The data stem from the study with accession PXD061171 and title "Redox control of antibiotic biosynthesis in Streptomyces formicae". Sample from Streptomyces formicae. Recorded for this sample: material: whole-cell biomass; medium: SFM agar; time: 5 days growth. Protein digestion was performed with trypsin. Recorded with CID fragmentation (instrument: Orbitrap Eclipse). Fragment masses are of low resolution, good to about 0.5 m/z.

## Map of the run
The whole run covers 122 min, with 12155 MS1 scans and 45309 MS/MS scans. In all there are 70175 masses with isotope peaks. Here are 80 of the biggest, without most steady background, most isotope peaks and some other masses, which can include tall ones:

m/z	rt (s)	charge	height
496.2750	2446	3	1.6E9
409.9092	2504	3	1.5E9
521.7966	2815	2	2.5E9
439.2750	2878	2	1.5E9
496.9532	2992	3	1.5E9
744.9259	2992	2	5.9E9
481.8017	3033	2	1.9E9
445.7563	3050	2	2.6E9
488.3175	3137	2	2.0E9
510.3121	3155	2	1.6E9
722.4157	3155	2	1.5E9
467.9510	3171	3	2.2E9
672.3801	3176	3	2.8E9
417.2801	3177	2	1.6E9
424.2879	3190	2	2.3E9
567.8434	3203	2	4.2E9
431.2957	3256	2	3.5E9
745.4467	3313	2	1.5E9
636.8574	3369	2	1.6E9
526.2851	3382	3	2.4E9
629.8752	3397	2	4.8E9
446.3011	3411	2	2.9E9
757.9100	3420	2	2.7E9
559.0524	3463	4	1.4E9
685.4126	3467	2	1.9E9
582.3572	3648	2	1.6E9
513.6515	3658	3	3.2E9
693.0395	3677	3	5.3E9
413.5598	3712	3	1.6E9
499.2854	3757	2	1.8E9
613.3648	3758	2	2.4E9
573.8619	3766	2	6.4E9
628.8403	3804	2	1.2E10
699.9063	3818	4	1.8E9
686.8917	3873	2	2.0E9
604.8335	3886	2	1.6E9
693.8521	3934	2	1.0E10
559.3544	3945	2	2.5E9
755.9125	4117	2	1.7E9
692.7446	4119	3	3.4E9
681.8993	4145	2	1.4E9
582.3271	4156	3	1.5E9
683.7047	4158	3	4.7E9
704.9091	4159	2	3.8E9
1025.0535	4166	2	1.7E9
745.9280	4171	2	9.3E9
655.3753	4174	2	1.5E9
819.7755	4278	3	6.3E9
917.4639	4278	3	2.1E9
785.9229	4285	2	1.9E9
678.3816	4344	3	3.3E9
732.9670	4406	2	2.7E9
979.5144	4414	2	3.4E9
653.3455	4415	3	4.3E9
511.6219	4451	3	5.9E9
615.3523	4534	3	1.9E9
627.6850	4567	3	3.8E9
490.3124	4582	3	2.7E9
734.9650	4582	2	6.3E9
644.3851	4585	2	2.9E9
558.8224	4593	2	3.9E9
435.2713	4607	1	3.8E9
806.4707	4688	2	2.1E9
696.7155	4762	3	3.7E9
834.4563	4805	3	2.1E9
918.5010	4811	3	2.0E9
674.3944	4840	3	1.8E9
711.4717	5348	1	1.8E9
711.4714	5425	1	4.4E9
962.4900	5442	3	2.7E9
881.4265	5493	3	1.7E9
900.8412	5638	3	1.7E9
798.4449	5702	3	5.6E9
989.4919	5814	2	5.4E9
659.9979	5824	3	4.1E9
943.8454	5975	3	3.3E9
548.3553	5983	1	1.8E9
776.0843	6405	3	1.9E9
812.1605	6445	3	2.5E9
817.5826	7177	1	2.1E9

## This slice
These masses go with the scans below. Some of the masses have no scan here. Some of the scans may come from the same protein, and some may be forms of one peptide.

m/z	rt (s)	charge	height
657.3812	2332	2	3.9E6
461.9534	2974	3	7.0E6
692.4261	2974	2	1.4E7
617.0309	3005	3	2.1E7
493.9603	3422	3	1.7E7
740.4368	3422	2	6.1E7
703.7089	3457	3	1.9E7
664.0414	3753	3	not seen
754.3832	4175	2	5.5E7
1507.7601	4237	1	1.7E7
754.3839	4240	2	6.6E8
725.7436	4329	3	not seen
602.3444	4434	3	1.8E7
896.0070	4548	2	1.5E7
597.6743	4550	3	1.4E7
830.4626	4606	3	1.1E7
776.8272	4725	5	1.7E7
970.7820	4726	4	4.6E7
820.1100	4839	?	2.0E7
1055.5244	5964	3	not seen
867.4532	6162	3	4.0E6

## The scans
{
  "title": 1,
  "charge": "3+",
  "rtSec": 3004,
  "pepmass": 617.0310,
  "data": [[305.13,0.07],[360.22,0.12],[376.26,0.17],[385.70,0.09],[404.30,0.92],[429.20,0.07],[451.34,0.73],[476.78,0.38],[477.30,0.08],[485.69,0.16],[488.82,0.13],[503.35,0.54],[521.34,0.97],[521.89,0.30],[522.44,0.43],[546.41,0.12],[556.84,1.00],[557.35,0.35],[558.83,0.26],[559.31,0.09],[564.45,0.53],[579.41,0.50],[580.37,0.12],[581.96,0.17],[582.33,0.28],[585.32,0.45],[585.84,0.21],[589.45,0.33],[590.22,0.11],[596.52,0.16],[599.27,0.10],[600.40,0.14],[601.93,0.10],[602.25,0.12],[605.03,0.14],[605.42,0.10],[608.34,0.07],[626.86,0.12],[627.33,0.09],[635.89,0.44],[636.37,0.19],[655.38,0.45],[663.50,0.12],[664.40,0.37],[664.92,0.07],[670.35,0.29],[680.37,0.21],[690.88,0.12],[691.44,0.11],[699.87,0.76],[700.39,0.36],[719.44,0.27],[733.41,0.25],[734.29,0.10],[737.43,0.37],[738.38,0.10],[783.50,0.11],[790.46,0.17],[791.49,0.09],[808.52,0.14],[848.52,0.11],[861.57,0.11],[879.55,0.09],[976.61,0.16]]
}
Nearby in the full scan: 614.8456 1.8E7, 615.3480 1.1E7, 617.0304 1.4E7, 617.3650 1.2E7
Ranked matches:
1. (tmtpro)-GTHVASIAAGTGAK(tmtpro) (99%)
What each peak is: 429.20 = b6++; 451.34 = y1+; 521.34 = b8++; 556.84 = b9++; 579.41 = y3+; 580.37 = y3+ M+1; 582.33 = b3-H2O+; 585.32 = b10++; 600.40 = b3+; 626.86 = b11-H2O++; 635.89 = b11++; 664.40 = b12++; 680.37 = y4+; 690.88 = b13-H2O++; 699.87 = b13++; 719.44 = y5-H2O+; 737.43 = y5+; 738.38 = y5+ M+1; 790.46 = y6-H2O+; 808.52 = y6+; 879.55 = y7+

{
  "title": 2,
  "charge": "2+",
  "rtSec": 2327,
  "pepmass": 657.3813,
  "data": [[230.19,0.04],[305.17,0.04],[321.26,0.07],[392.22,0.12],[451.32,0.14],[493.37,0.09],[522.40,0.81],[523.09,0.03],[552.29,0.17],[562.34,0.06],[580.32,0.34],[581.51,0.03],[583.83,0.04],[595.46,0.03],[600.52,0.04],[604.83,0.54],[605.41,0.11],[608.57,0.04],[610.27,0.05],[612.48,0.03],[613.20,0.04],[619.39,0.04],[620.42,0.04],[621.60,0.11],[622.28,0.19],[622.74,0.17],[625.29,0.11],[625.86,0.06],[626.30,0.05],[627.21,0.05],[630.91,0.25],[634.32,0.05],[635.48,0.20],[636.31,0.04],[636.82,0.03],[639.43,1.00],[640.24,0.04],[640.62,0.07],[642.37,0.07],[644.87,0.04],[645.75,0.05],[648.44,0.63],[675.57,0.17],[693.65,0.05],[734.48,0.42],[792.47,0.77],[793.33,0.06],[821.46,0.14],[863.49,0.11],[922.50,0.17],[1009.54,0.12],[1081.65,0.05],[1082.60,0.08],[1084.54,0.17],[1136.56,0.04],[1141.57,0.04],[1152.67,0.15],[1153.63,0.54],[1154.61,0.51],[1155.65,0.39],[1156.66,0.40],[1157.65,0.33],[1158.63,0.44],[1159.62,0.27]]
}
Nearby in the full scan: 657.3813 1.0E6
Ranked matches:
1. (tmtpro)-STSPDAK(tmtpro) (95%)
What each peak is: 392.22 = b1+; 451.32 = y1+; 493.37 = b2+; 522.40 = y2+; 552.29 = a3+; 562.34 = b3-H2O+; 580.32 = b3+; 581.51 = b3+ M+1; 619.39 = y3-H2O+; 648.44 = parent-H2O++; 734.48 = y4+; 792.47 = b5+; 793.33 = b5+ M+1; 821.46 = y5+; 863.49 = b6+; 922.50 = y6+

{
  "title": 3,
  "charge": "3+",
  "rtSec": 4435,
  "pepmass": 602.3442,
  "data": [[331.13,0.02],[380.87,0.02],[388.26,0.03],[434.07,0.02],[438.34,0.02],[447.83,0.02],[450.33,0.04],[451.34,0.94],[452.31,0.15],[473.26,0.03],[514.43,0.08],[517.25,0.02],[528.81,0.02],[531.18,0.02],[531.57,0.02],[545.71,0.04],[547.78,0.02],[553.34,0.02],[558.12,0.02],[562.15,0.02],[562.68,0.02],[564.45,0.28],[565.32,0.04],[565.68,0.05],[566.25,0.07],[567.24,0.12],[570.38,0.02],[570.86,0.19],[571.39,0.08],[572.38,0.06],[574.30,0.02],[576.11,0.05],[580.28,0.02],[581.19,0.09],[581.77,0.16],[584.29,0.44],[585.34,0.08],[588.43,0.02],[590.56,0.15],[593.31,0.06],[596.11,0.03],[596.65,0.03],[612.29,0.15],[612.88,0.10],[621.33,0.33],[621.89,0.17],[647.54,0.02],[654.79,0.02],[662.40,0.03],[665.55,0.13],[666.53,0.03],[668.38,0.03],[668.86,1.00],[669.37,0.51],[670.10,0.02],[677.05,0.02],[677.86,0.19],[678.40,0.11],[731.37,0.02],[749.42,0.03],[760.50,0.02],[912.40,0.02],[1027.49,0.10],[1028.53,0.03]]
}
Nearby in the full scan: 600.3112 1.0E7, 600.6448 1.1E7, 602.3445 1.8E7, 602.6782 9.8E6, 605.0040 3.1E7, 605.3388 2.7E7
Ranked matches:
1. (tmtpro)-EVESYDLTLK(tmtpro) (99%)
What each peak is: 451.34 = y1+; 452.31 = y1+ M+1; 514.43 = b6++; 564.45 = y2+; 565.32 = y2+ M+1; 570.86 = b7++; 612.29 = b8-H2O++; 621.33 = b8++; 662.40 = b3+; 665.55 = y3+; 666.53 = y3+ M+1; 668.86 = b9-H2O++; 749.42 = b4+; 912.40 = b5+; 1027.49 = b6+; 1028.53 = b6+ M+1

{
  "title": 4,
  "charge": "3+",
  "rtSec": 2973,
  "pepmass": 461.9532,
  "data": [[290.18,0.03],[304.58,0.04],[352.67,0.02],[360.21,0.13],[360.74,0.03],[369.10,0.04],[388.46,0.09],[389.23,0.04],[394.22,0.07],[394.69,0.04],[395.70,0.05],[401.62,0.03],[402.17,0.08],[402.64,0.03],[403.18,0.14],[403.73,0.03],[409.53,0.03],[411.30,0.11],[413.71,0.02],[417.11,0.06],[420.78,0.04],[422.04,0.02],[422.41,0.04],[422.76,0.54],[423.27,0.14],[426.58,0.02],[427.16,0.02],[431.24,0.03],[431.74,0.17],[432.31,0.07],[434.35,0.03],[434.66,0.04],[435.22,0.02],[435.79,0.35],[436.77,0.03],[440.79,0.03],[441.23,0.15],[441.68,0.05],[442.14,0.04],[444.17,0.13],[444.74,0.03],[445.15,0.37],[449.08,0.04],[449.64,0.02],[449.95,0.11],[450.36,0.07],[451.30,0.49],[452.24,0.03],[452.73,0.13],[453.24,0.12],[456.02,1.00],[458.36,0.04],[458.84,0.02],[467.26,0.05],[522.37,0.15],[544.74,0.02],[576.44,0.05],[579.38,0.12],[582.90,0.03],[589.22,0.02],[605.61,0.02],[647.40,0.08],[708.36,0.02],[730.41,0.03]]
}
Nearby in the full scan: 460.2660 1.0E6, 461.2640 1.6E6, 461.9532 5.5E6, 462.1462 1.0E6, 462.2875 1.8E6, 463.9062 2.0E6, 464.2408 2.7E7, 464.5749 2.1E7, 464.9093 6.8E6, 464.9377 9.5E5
Relative to scan 1, the neutral mass is about 465.23 Da lighter. The peaks in common include scan 1's y1+ and y3+. Moved by the same mass, divided by the ion's charge: scan 1's b11++ to 403.18 (b6++ here).
Ranked matches:
1. (tmtpro)-SIAAGTGAK(tmtpro) (98%)
What each peak is: 360.21 = y5-H2O++; 403.18 = b6++; 422.76 = b7-H2O++; 451.30 = y1+; 452.24 = y1+ M+1; 456.02 = parent-H2O+++; 522.37 = y2+; 576.44 = b3+; 579.38 = y3+; 647.40 = b4+

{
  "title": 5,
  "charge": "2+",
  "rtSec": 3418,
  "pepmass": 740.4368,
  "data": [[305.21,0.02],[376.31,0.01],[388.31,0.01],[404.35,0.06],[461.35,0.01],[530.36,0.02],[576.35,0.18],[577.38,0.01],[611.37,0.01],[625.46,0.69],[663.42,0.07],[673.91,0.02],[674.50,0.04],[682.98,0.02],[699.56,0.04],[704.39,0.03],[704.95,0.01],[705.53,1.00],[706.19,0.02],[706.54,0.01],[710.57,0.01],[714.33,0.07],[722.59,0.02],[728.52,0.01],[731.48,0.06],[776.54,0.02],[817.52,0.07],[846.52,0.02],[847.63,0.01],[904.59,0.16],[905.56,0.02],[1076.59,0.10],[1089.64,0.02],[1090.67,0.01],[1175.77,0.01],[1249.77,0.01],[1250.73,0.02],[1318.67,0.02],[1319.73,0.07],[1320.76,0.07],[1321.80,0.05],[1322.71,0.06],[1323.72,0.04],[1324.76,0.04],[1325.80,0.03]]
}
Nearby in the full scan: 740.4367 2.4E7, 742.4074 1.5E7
Ranked matches:
1. (tmtpro)-VGDGAIK(tmtpro)PD (99%)
What each peak is: 376.31 = a1+; 404.35 = b1+; 461.35 = b2+; 576.35 = b3+; 577.38 = b3+ M+1; 625.46 = b7++; 663.42 = y3+; 673.91 = b8++; 704.39 = b5+; 731.48 = parent-H2O++; 817.52 = b6+; 904.59 = y6+; 905.56 = y6+ M+1; 1076.59 = y8+; 1249.77 = b7+

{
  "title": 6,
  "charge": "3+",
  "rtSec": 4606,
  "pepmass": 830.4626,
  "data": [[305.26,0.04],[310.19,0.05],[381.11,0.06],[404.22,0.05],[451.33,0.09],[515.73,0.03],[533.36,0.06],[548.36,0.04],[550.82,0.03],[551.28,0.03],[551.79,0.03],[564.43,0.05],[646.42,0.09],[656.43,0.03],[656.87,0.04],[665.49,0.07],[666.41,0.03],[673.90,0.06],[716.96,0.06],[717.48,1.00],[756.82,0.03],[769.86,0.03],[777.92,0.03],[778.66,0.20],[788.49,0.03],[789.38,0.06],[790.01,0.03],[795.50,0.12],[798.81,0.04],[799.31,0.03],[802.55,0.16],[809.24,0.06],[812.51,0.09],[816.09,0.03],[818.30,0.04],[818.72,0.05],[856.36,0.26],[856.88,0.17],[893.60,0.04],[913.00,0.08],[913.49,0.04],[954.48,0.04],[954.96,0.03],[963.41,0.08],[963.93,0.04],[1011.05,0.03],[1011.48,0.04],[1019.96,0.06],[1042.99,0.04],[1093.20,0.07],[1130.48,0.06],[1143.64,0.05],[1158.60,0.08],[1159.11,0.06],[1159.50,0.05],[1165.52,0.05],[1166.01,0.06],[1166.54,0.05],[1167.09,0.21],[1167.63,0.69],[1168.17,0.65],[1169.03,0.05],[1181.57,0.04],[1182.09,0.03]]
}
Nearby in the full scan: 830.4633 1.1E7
Compared with scan 3, the neutral mass is about 684.36 Da heavier. The peaks in common include scan 3's y1+, y2+ and y3+. Shifted by that mass, divided by the ion's charge: scan 3's b6++ to 856.36 (b13++ here), b7++ to 913.00 (b14++ here).
Ranked matches:
1. (tmtpro)-TAAAVDREVESYDLTLK(tmtpro) (99%)
What each peak is: 451.33 = y1+; 548.36 = b3+; 564.43 = y2+; 665.49 = y3+; 666.41 = y3+ M+1; 673.90 = b10++; 717.48 = b11++; 778.66 = y4+; 856.36 = b13++; 893.60 = y5+; 913.00 = b14++; 1143.64 = y7+

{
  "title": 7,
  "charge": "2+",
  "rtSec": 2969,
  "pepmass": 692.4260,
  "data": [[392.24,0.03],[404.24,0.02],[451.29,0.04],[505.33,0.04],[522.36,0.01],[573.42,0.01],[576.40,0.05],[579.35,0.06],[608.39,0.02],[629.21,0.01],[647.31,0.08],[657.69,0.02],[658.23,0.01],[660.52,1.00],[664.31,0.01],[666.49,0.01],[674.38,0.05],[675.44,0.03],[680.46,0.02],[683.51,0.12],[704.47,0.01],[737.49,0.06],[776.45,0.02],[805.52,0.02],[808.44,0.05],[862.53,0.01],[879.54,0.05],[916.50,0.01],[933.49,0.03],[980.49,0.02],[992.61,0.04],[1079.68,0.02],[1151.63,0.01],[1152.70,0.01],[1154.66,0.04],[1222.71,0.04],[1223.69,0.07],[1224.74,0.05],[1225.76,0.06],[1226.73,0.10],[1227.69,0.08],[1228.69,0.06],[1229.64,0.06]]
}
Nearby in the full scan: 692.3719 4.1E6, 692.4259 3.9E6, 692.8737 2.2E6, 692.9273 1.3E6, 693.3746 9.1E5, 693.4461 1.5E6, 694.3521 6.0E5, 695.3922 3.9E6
Same neutral mass as scan 4, at another charge and at about the same time. Shared peaks include scan 4's b3+, b4+, y1+, y2+ and y3+.
Ranked matches:
1. (tmtpro)-SIAAGTGAK(tmtpro) (99%)
What each peak is: 392.24 = b1+; 451.29 = y1+; 522.36 = y2+; 576.40 = b3+; 579.35 = y3+; 647.31 = b4+; 683.51 = parent-H2O++; 704.47 = b5+; 737.49 = y5+; 805.52 = b6+; 808.44 = y6+; 879.54 = y7+; 933.49 = b8+; 992.61 = y8+

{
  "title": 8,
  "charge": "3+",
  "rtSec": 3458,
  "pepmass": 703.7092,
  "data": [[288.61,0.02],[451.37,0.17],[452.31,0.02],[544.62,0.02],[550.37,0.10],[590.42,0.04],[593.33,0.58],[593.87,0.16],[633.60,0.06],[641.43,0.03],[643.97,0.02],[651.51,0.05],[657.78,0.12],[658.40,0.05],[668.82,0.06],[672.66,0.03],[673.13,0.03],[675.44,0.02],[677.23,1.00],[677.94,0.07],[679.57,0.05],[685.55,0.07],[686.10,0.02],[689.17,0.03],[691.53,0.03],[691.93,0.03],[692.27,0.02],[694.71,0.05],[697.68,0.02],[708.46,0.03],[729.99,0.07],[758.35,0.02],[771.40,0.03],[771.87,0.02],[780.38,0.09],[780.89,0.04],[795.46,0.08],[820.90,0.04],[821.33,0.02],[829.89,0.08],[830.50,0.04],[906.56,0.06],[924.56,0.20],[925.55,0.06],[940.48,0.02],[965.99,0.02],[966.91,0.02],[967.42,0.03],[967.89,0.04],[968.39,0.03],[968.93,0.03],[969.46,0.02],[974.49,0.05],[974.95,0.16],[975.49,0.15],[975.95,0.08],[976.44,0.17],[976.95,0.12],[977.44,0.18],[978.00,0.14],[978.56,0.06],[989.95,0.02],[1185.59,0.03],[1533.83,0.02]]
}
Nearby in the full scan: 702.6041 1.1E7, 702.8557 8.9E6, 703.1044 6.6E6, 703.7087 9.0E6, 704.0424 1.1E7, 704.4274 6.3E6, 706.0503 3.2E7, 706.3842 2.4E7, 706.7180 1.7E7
Ranked matches:
1. (tmtpro)-RDFSPYDESGTVK(tmtpro) (99%)
What each peak is: 451.37 = y1+; 452.31 = y1+ M+1; 550.37 = y2+; 593.33 = b7++; 651.51 = y3+; 657.78 = b8++; 691.53 = y4-NH3+; 708.46 = y4+; 729.99 = b10++; 771.40 = b11-H2O++; 780.38 = b11++; 795.46 = y5+; 829.89 = b12++; 906.56 = y6-H2O+; 924.56 = y6+; 925.55 = y6+ M+1; 1185.59 = b7+; 1533.83 = y11+

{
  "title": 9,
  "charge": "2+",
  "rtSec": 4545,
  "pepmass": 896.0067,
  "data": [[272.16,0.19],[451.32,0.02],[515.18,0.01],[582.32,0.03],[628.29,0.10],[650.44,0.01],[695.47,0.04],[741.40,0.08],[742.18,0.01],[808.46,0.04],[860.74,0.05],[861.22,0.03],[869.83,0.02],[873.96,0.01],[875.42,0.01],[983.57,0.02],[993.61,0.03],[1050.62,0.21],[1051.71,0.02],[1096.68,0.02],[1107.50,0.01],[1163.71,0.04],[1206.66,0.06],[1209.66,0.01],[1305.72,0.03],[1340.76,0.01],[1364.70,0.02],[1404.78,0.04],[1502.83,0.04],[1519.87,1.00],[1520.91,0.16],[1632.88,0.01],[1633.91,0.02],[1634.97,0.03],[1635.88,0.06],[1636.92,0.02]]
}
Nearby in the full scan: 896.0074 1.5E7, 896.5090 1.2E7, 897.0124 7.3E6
Ranked matches:
1. (tmtpro)-GGYILNANVVVDPR (99%)
What each peak is: 272.16 = y2+; 582.32 = b3+; 695.47 = b4+; 808.46 = b5+; 993.61 = b7+; 1206.66 = b9+; 1305.72 = b10+; 1404.78 = b11+; 1502.83 = b12-NH3+; 1519.87 = b12+; 1520.91 = b12+ M+1

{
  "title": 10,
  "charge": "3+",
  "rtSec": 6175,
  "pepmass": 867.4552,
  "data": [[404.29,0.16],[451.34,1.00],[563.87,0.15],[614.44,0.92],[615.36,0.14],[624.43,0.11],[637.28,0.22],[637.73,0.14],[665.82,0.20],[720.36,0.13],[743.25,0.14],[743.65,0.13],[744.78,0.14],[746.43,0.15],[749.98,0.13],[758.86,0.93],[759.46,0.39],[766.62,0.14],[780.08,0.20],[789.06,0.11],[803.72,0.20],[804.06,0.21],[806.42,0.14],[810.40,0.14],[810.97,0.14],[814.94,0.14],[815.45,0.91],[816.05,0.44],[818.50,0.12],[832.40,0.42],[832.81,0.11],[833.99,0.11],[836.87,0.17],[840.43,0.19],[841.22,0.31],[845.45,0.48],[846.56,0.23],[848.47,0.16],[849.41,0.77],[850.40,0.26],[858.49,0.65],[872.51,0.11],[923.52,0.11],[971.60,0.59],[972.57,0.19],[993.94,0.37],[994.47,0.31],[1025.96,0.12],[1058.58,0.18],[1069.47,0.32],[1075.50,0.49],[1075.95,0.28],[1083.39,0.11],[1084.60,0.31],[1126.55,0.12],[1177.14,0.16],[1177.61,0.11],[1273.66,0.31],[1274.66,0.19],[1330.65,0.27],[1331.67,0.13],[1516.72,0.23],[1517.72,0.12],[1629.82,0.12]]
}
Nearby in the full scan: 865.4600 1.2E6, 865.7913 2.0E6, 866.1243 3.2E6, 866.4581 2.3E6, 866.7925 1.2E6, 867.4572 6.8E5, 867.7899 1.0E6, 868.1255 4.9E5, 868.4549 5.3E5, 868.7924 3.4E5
Ranked matches:
1. (tmtpro)-VSTADAGYGFGWLLDEYK(tmtpro) (99%)
What each peak is: 404.29 = b1+; 451.34 = y1+; 563.87 = b9++; 614.44 = y2+; 615.36 = y2+ M+1; 637.28 = b10++; 665.82 = b11++; 749.98 = b12-H2O++; 758.86 = b12++; 766.62 = y10++; 806.42 = b13-H2O++; 815.45 = b13++; 840.43 = y4-H2O+; 849.41 = b6+; 850.40 = b6+ M+1; 858.49 = y4+; 971.60 = y5+; 972.57 = y5+ M+1; 993.94 = b16++; 1069.47 = b8+; 1075.50 = b17++; 1084.60 = y6+; 1126.55 = b9+; 1273.66 = b10+; 1274.66 = b10+ M+1; 1330.65 = b11+; 1331.67 = b11+ M+1; 1516.72 = b12+; 1517.72 = b12+ M+1; 1629.82 = b13+

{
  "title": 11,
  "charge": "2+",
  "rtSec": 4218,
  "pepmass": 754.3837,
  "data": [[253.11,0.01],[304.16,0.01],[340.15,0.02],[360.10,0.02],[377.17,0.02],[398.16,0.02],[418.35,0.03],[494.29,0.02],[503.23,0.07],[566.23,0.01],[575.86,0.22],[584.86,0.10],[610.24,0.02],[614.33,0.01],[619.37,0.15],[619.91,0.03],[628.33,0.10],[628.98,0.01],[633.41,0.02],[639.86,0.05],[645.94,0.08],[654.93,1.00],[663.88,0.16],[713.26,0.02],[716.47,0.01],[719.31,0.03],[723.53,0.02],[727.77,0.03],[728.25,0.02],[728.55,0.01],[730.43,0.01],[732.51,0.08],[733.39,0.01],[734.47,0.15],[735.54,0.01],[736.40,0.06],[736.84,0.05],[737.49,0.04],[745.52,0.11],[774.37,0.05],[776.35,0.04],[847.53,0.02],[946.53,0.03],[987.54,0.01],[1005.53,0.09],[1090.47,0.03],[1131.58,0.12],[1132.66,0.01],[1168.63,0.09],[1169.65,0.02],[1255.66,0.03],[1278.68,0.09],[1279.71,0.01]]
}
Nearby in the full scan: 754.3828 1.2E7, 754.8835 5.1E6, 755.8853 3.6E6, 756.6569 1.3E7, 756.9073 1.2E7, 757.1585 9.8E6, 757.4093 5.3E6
Ranked matches:
1. (tmtpro)-LGGTVDGTYSAY (90%)
What each peak is: 253.11 = y2+; 340.15 = y3+; 418.35 = b1+; 503.23 = y4+; 633.41 = b4+; 732.51 = b5+; 733.39 = b5+ M+1; 745.52 = parent-H2O++; 776.35 = y7+; 847.53 = b6+; 987.54 = b8-H2O+; 1005.53 = b8+; 1090.47 = y11+; 1168.63 = b9+; 1169.65 = b9+ M+1; 1255.66 = b10+

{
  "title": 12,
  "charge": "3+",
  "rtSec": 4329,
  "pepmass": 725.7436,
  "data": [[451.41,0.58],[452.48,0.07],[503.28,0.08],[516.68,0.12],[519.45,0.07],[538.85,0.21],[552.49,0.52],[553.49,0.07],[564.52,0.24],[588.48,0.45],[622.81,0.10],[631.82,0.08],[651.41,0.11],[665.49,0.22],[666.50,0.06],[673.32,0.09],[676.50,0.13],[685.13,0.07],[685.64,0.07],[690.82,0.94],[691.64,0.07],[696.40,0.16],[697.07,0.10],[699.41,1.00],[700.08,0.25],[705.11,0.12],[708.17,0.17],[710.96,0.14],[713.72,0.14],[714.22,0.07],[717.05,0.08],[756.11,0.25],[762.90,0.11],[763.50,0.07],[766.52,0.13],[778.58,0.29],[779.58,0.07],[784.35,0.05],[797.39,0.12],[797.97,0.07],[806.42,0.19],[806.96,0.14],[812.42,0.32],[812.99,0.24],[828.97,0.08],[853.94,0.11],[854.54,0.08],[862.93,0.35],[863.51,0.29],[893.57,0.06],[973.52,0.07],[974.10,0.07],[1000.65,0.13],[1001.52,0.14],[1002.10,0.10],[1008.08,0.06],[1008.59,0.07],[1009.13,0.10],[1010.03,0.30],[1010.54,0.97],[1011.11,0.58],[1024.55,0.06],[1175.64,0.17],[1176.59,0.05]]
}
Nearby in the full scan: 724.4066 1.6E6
Relative to scan 6, this peptide measures about 314.16 Da lighter. The peaks in common include that scan's y1+, y2+, y3+, y4+ and y5+. Moved by the same mass, divided by the ion's charge: that scan's b13++ to 699.41 (b9++ here), b14++ to 756.11 (b10++ here).
Ranked matches:
1. (tmtpro)-VDREVESYDLTLK(tmtpro) (99%)
What each peak is: 451.41 = y1+; 519.45 = b2+; 564.52 = y2+; 665.49 = y3+; 666.50 = y3+ M+1; 699.41 = b9++; 756.11 = b10++; 778.58 = y4+; 779.58 = y4+ M+1; 806.42 = b11++; 828.97 = y11++; 862.93 = b12++; 893.57 = y5+

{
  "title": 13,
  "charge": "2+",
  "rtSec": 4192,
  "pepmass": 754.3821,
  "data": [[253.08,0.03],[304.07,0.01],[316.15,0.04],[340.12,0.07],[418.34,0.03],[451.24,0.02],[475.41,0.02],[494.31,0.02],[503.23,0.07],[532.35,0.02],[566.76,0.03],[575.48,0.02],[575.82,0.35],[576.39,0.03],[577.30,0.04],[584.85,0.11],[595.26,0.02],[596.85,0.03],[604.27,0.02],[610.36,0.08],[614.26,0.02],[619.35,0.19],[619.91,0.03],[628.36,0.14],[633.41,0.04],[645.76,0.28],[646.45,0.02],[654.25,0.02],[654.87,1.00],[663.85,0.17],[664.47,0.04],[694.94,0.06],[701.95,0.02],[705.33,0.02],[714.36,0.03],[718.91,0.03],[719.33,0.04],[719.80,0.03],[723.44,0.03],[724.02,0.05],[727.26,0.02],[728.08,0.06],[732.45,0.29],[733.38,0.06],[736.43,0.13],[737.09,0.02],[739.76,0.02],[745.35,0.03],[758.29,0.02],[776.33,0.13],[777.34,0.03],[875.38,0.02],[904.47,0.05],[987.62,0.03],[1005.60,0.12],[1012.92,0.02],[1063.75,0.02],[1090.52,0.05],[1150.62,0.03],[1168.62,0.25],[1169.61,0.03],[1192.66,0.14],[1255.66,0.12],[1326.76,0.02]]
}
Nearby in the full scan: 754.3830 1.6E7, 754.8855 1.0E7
Same precursor as scan 11 and at about the same time. The peaks in common include scan 11's b8+, b9+, b10+, y2+, y3+, y4+, y7+ and y11+.
Ranked matches:
1. (tmtpro)-LGGTVDGTYSAY (99%)
What each peak is: 253.08 = y2+; 340.12 = y3+; 418.34 = b1+; 475.41 = b2+; 503.23 = y4+; 532.35 = b3+; 604.27 = y5+; 633.41 = b4+; 714.36 = b5-H2O+; 732.45 = b5+; 733.38 = b5+ M+1; 745.35 = parent-H2O++; 758.29 = y7-H2O+; 776.33 = y7+; 777.34 = y7+ M+1; 875.38 = y8+; 904.47 = b7+; 987.62 = b8-H2O+; 1005.60 = b8+; 1090.52 = y11+; 1150.62 = b9-H2O+; 1168.62 = b9+; 1169.61 = b9+ M+1; 1255.66 = b10+; 1326.76 = b11+

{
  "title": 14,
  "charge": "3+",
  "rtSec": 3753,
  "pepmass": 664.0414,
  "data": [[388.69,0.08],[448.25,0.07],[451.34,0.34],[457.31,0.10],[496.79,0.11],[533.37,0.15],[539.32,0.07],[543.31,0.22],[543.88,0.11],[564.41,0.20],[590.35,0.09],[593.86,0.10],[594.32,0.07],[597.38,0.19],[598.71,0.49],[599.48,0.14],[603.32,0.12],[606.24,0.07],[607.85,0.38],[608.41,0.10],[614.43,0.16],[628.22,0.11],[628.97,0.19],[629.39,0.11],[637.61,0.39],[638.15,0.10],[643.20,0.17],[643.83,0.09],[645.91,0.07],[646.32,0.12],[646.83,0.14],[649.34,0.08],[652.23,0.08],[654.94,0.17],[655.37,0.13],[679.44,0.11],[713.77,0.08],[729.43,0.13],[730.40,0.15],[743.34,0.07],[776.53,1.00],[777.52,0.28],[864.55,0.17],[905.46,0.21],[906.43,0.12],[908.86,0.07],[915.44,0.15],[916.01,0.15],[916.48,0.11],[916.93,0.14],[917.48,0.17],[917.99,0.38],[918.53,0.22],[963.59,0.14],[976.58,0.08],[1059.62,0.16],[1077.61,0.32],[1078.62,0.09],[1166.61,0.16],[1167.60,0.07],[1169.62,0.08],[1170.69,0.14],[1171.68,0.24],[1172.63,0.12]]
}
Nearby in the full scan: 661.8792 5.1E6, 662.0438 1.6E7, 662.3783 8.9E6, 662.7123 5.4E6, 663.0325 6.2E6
Ranked matches:
1. (tmtpro)-LDTGVDATHPDLK(tmtpro) (99%)
What each peak is: 388.69 = y4++; 451.34 = y1+; 457.31 = y5++; 533.37 = b2+; 539.32 = b8++; 543.31 = y7++; 564.41 = y2+; 607.85 = b9++; 679.44 = y3+; 713.77 = b11++; 729.43 = y11++; 776.53 = y4+; 777.52 = y4+ M+1; 905.46 = b6+; 906.43 = b6+ M+1; 976.58 = b7+; 1059.62 = b8-H2O+; 1077.61 = b8+; 1078.62 = b8+ M+1

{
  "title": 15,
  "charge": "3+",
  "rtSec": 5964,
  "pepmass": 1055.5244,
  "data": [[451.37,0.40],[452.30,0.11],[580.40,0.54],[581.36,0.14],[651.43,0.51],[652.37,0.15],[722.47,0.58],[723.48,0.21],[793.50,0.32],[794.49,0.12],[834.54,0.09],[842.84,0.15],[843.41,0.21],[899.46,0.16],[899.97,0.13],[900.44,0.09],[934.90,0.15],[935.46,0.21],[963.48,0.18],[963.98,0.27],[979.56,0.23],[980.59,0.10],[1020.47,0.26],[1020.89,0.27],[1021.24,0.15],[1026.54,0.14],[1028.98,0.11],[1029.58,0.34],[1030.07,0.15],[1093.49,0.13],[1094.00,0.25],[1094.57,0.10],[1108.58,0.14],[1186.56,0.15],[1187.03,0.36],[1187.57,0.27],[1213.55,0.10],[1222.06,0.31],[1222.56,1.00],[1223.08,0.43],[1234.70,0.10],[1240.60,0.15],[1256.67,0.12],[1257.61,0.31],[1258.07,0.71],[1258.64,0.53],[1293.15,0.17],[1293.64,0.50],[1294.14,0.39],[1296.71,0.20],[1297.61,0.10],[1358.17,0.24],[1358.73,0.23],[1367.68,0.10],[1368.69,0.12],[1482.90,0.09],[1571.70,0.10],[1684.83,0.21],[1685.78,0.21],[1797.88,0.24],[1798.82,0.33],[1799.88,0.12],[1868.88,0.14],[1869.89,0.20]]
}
Ranked matches:
1. (tmtpro)-VLSDDGYGEDSEIIAGMEWAAAEK(tmtpro) (99%)
What each peak is: 451.37 = y1+; 452.30 = y1+ M+1; 580.40 = y2+; 581.36 = y2+ M+1; 651.43 = y3+; 652.37 = y3+ M+1; 722.47 = y4+; 723.48 = y4+ M+1; 793.50 = y5+; 794.49 = y5+ M+1; 834.54 = b5+; 842.84 = b13++; 899.46 = b14++; 934.90 = b15++; 963.48 = b16++ or y15++; 979.56 = y6+; 980.59 = y6+ M+1; 1026.54 = a7+; 1028.98 = b17++; 1094.00 = b18++; 1108.58 = y7+; 1187.03 = b19++; 1222.06 = b20++; 1240.60 = b9+; 1258.07 = b21++; 1293.15 = b22++; 1296.71 = y9+; 1297.61 = y9+ M+1; 1367.68 = y10+; 1571.70 = b12+; 1684.83 = b13+; 1685.78 = b13+ M+1; 1797.88 = b14+; 1868.88 = b15+

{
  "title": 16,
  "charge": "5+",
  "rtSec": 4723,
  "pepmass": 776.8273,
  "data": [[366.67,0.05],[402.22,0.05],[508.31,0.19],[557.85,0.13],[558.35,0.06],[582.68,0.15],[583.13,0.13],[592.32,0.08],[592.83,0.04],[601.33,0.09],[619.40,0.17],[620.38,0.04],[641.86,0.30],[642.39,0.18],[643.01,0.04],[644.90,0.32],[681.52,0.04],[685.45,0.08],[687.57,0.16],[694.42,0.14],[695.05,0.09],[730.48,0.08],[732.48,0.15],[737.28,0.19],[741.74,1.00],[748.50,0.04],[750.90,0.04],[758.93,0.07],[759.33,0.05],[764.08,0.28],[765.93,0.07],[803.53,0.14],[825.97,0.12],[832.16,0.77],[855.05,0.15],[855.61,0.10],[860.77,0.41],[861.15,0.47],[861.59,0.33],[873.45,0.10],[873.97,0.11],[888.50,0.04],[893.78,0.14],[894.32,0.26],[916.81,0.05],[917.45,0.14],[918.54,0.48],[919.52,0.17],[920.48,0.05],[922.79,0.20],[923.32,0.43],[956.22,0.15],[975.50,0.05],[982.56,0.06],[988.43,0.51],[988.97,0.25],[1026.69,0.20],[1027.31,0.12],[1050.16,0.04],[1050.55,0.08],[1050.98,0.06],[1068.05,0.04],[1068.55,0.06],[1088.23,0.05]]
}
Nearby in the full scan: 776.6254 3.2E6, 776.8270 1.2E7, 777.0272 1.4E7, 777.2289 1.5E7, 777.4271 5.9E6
Ranked matches:
1. (tmtpro)-QSVIADPVSVSFGTQQWPHTDDK(tmtpro)PVTK(tmtpro) (99%)
What each peak is: 601.33 = b3-H2O+ or b9++; 619.40 = b3+; 620.38 = b3+ M+1; 732.48 = b4+; 748.50 = y4+; 764.08 = y14+++; 803.53 = b5+; 832.16 = y16+++; 861.15 = y17+++; 918.54 = b6+; 919.52 = b6+ M+1; 923.32 = y19+++; 956.22 = y20+++; 988.43 = y21+++; 1026.69 = y22+++; 1068.05 = b17++

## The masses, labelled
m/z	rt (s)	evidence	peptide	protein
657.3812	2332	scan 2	(tmtpro)-STSPDAK(tmtpro)	Peptidase S8/S53 domain-containing protein (A0A291QEW0)
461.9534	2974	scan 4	(tmtpro)-SIAAGTGAK(tmtpro)	Peptidase S8/S53 domain-containing protein (A0A291QEW0)
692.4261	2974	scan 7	(tmtpro)-SIAAGTGAK(tmtpro)	Peptidase S8/S53 domain-containing protein (A0A291QEW0)
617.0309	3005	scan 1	(tmtpro)-GTHVASIAAGTGAK(tmtpro)	Peptidase S8/S53 domain-containing protein (A0A291QEW0)
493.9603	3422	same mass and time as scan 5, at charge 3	(tmtpro)-VGDGAIK(tmtpro)PD	Peptidase S8/S53 domain-containing protein (A0A291QEW0)
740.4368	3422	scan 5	(tmtpro)-VGDGAIK(tmtpro)PD	Peptidase S8/S53 domain-containing protein (A0A291QEW0)
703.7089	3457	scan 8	(tmtpro)-RDFSPYDESGTVK(tmtpro)	Peptidase S8/S53 domain-containing protein (A0A291QEW0)
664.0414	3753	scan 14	(tmtpro)-LDTGVDATHPDLK(tmtpro)	Peptidase S8/S53 domain-containing protein (A0A291QEW0)
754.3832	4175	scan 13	(tmtpro)-LGGTVDGTYSAY	Peptidase S8/S53 domain-containing protein (A0A291QEW0)
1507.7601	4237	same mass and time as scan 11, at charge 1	(tmtpro)-LGGTVDGTYSAY	Peptidase S8/S53 domain-containing protein (A0A291QEW0)
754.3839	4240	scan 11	(tmtpro)-LGGTVDGTYSAY	Peptidase S8/S53 domain-containing protein (A0A291QEW0)
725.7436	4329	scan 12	(tmtpro)-VDREVESYDLTLK(tmtpro)	Peptidase S8/S53 domain-containing protein (A0A291QEW0)
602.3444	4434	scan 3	(tmtpro)-EVESYDLTLK(tmtpro)	Peptidase S8/S53 domain-containing protein (A0A291QEW0)
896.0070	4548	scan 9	(tmtpro)-GGYILNANVVVDPR	Peptidase S8/S53 domain-containing protein (A0A291QEW0)
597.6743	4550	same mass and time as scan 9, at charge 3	(tmtpro)-GGYILNANVVVDPR	Peptidase S8/S53 domain-containing protein (A0A291QEW0)
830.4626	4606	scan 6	(tmtpro)-TAAAVDREVESYDLTLK(tmtpro)	Peptidase S8/S53 domain-containing protein (A0A291QEW0)
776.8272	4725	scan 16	(tmtpro)-QSVIADPVSVSFGTQQWPHTDDK(tmtpro)PVTK(tmtpro)	Peptidase S8/S53 domain-containing protein (A0A291QEW0)
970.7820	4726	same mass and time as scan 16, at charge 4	(tmtpro)-QSVIADPVSVSFGTQQWPHTDDK(tmtpro)PVTK(tmtpro)	Peptidase S8/S53 domain-containing protein (A0A291QEW0)
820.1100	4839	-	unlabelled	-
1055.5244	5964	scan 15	(tmtpro)-VLSDDGYGEDSEIIAGMEWAAAEK(tmtpro)	Peptidase S8/S53 domain-containing protein (A0A291QEW0)
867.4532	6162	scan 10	(tmtpro)-VSTADAGYGFGWLLDEYK(tmtpro)	Peptidase S8/S53 domain-containing protein (A0A291QEW0)

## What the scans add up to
- Scans 1, 2, 3, 4, 5, 6, 7, 8, 9, 10, 11, 12, 13, 14, 15 and 16: 14 peptides of Peptidase S8/S53 domain-containing protein (KY5_5080, A0A291QEW0). These scans cover residues 237-249, 259-265, 271-284, 303-326, 404-412, 504-530, 588-599, 611-627, 653-665, 671-684 and 736-753 of its 1115 residues.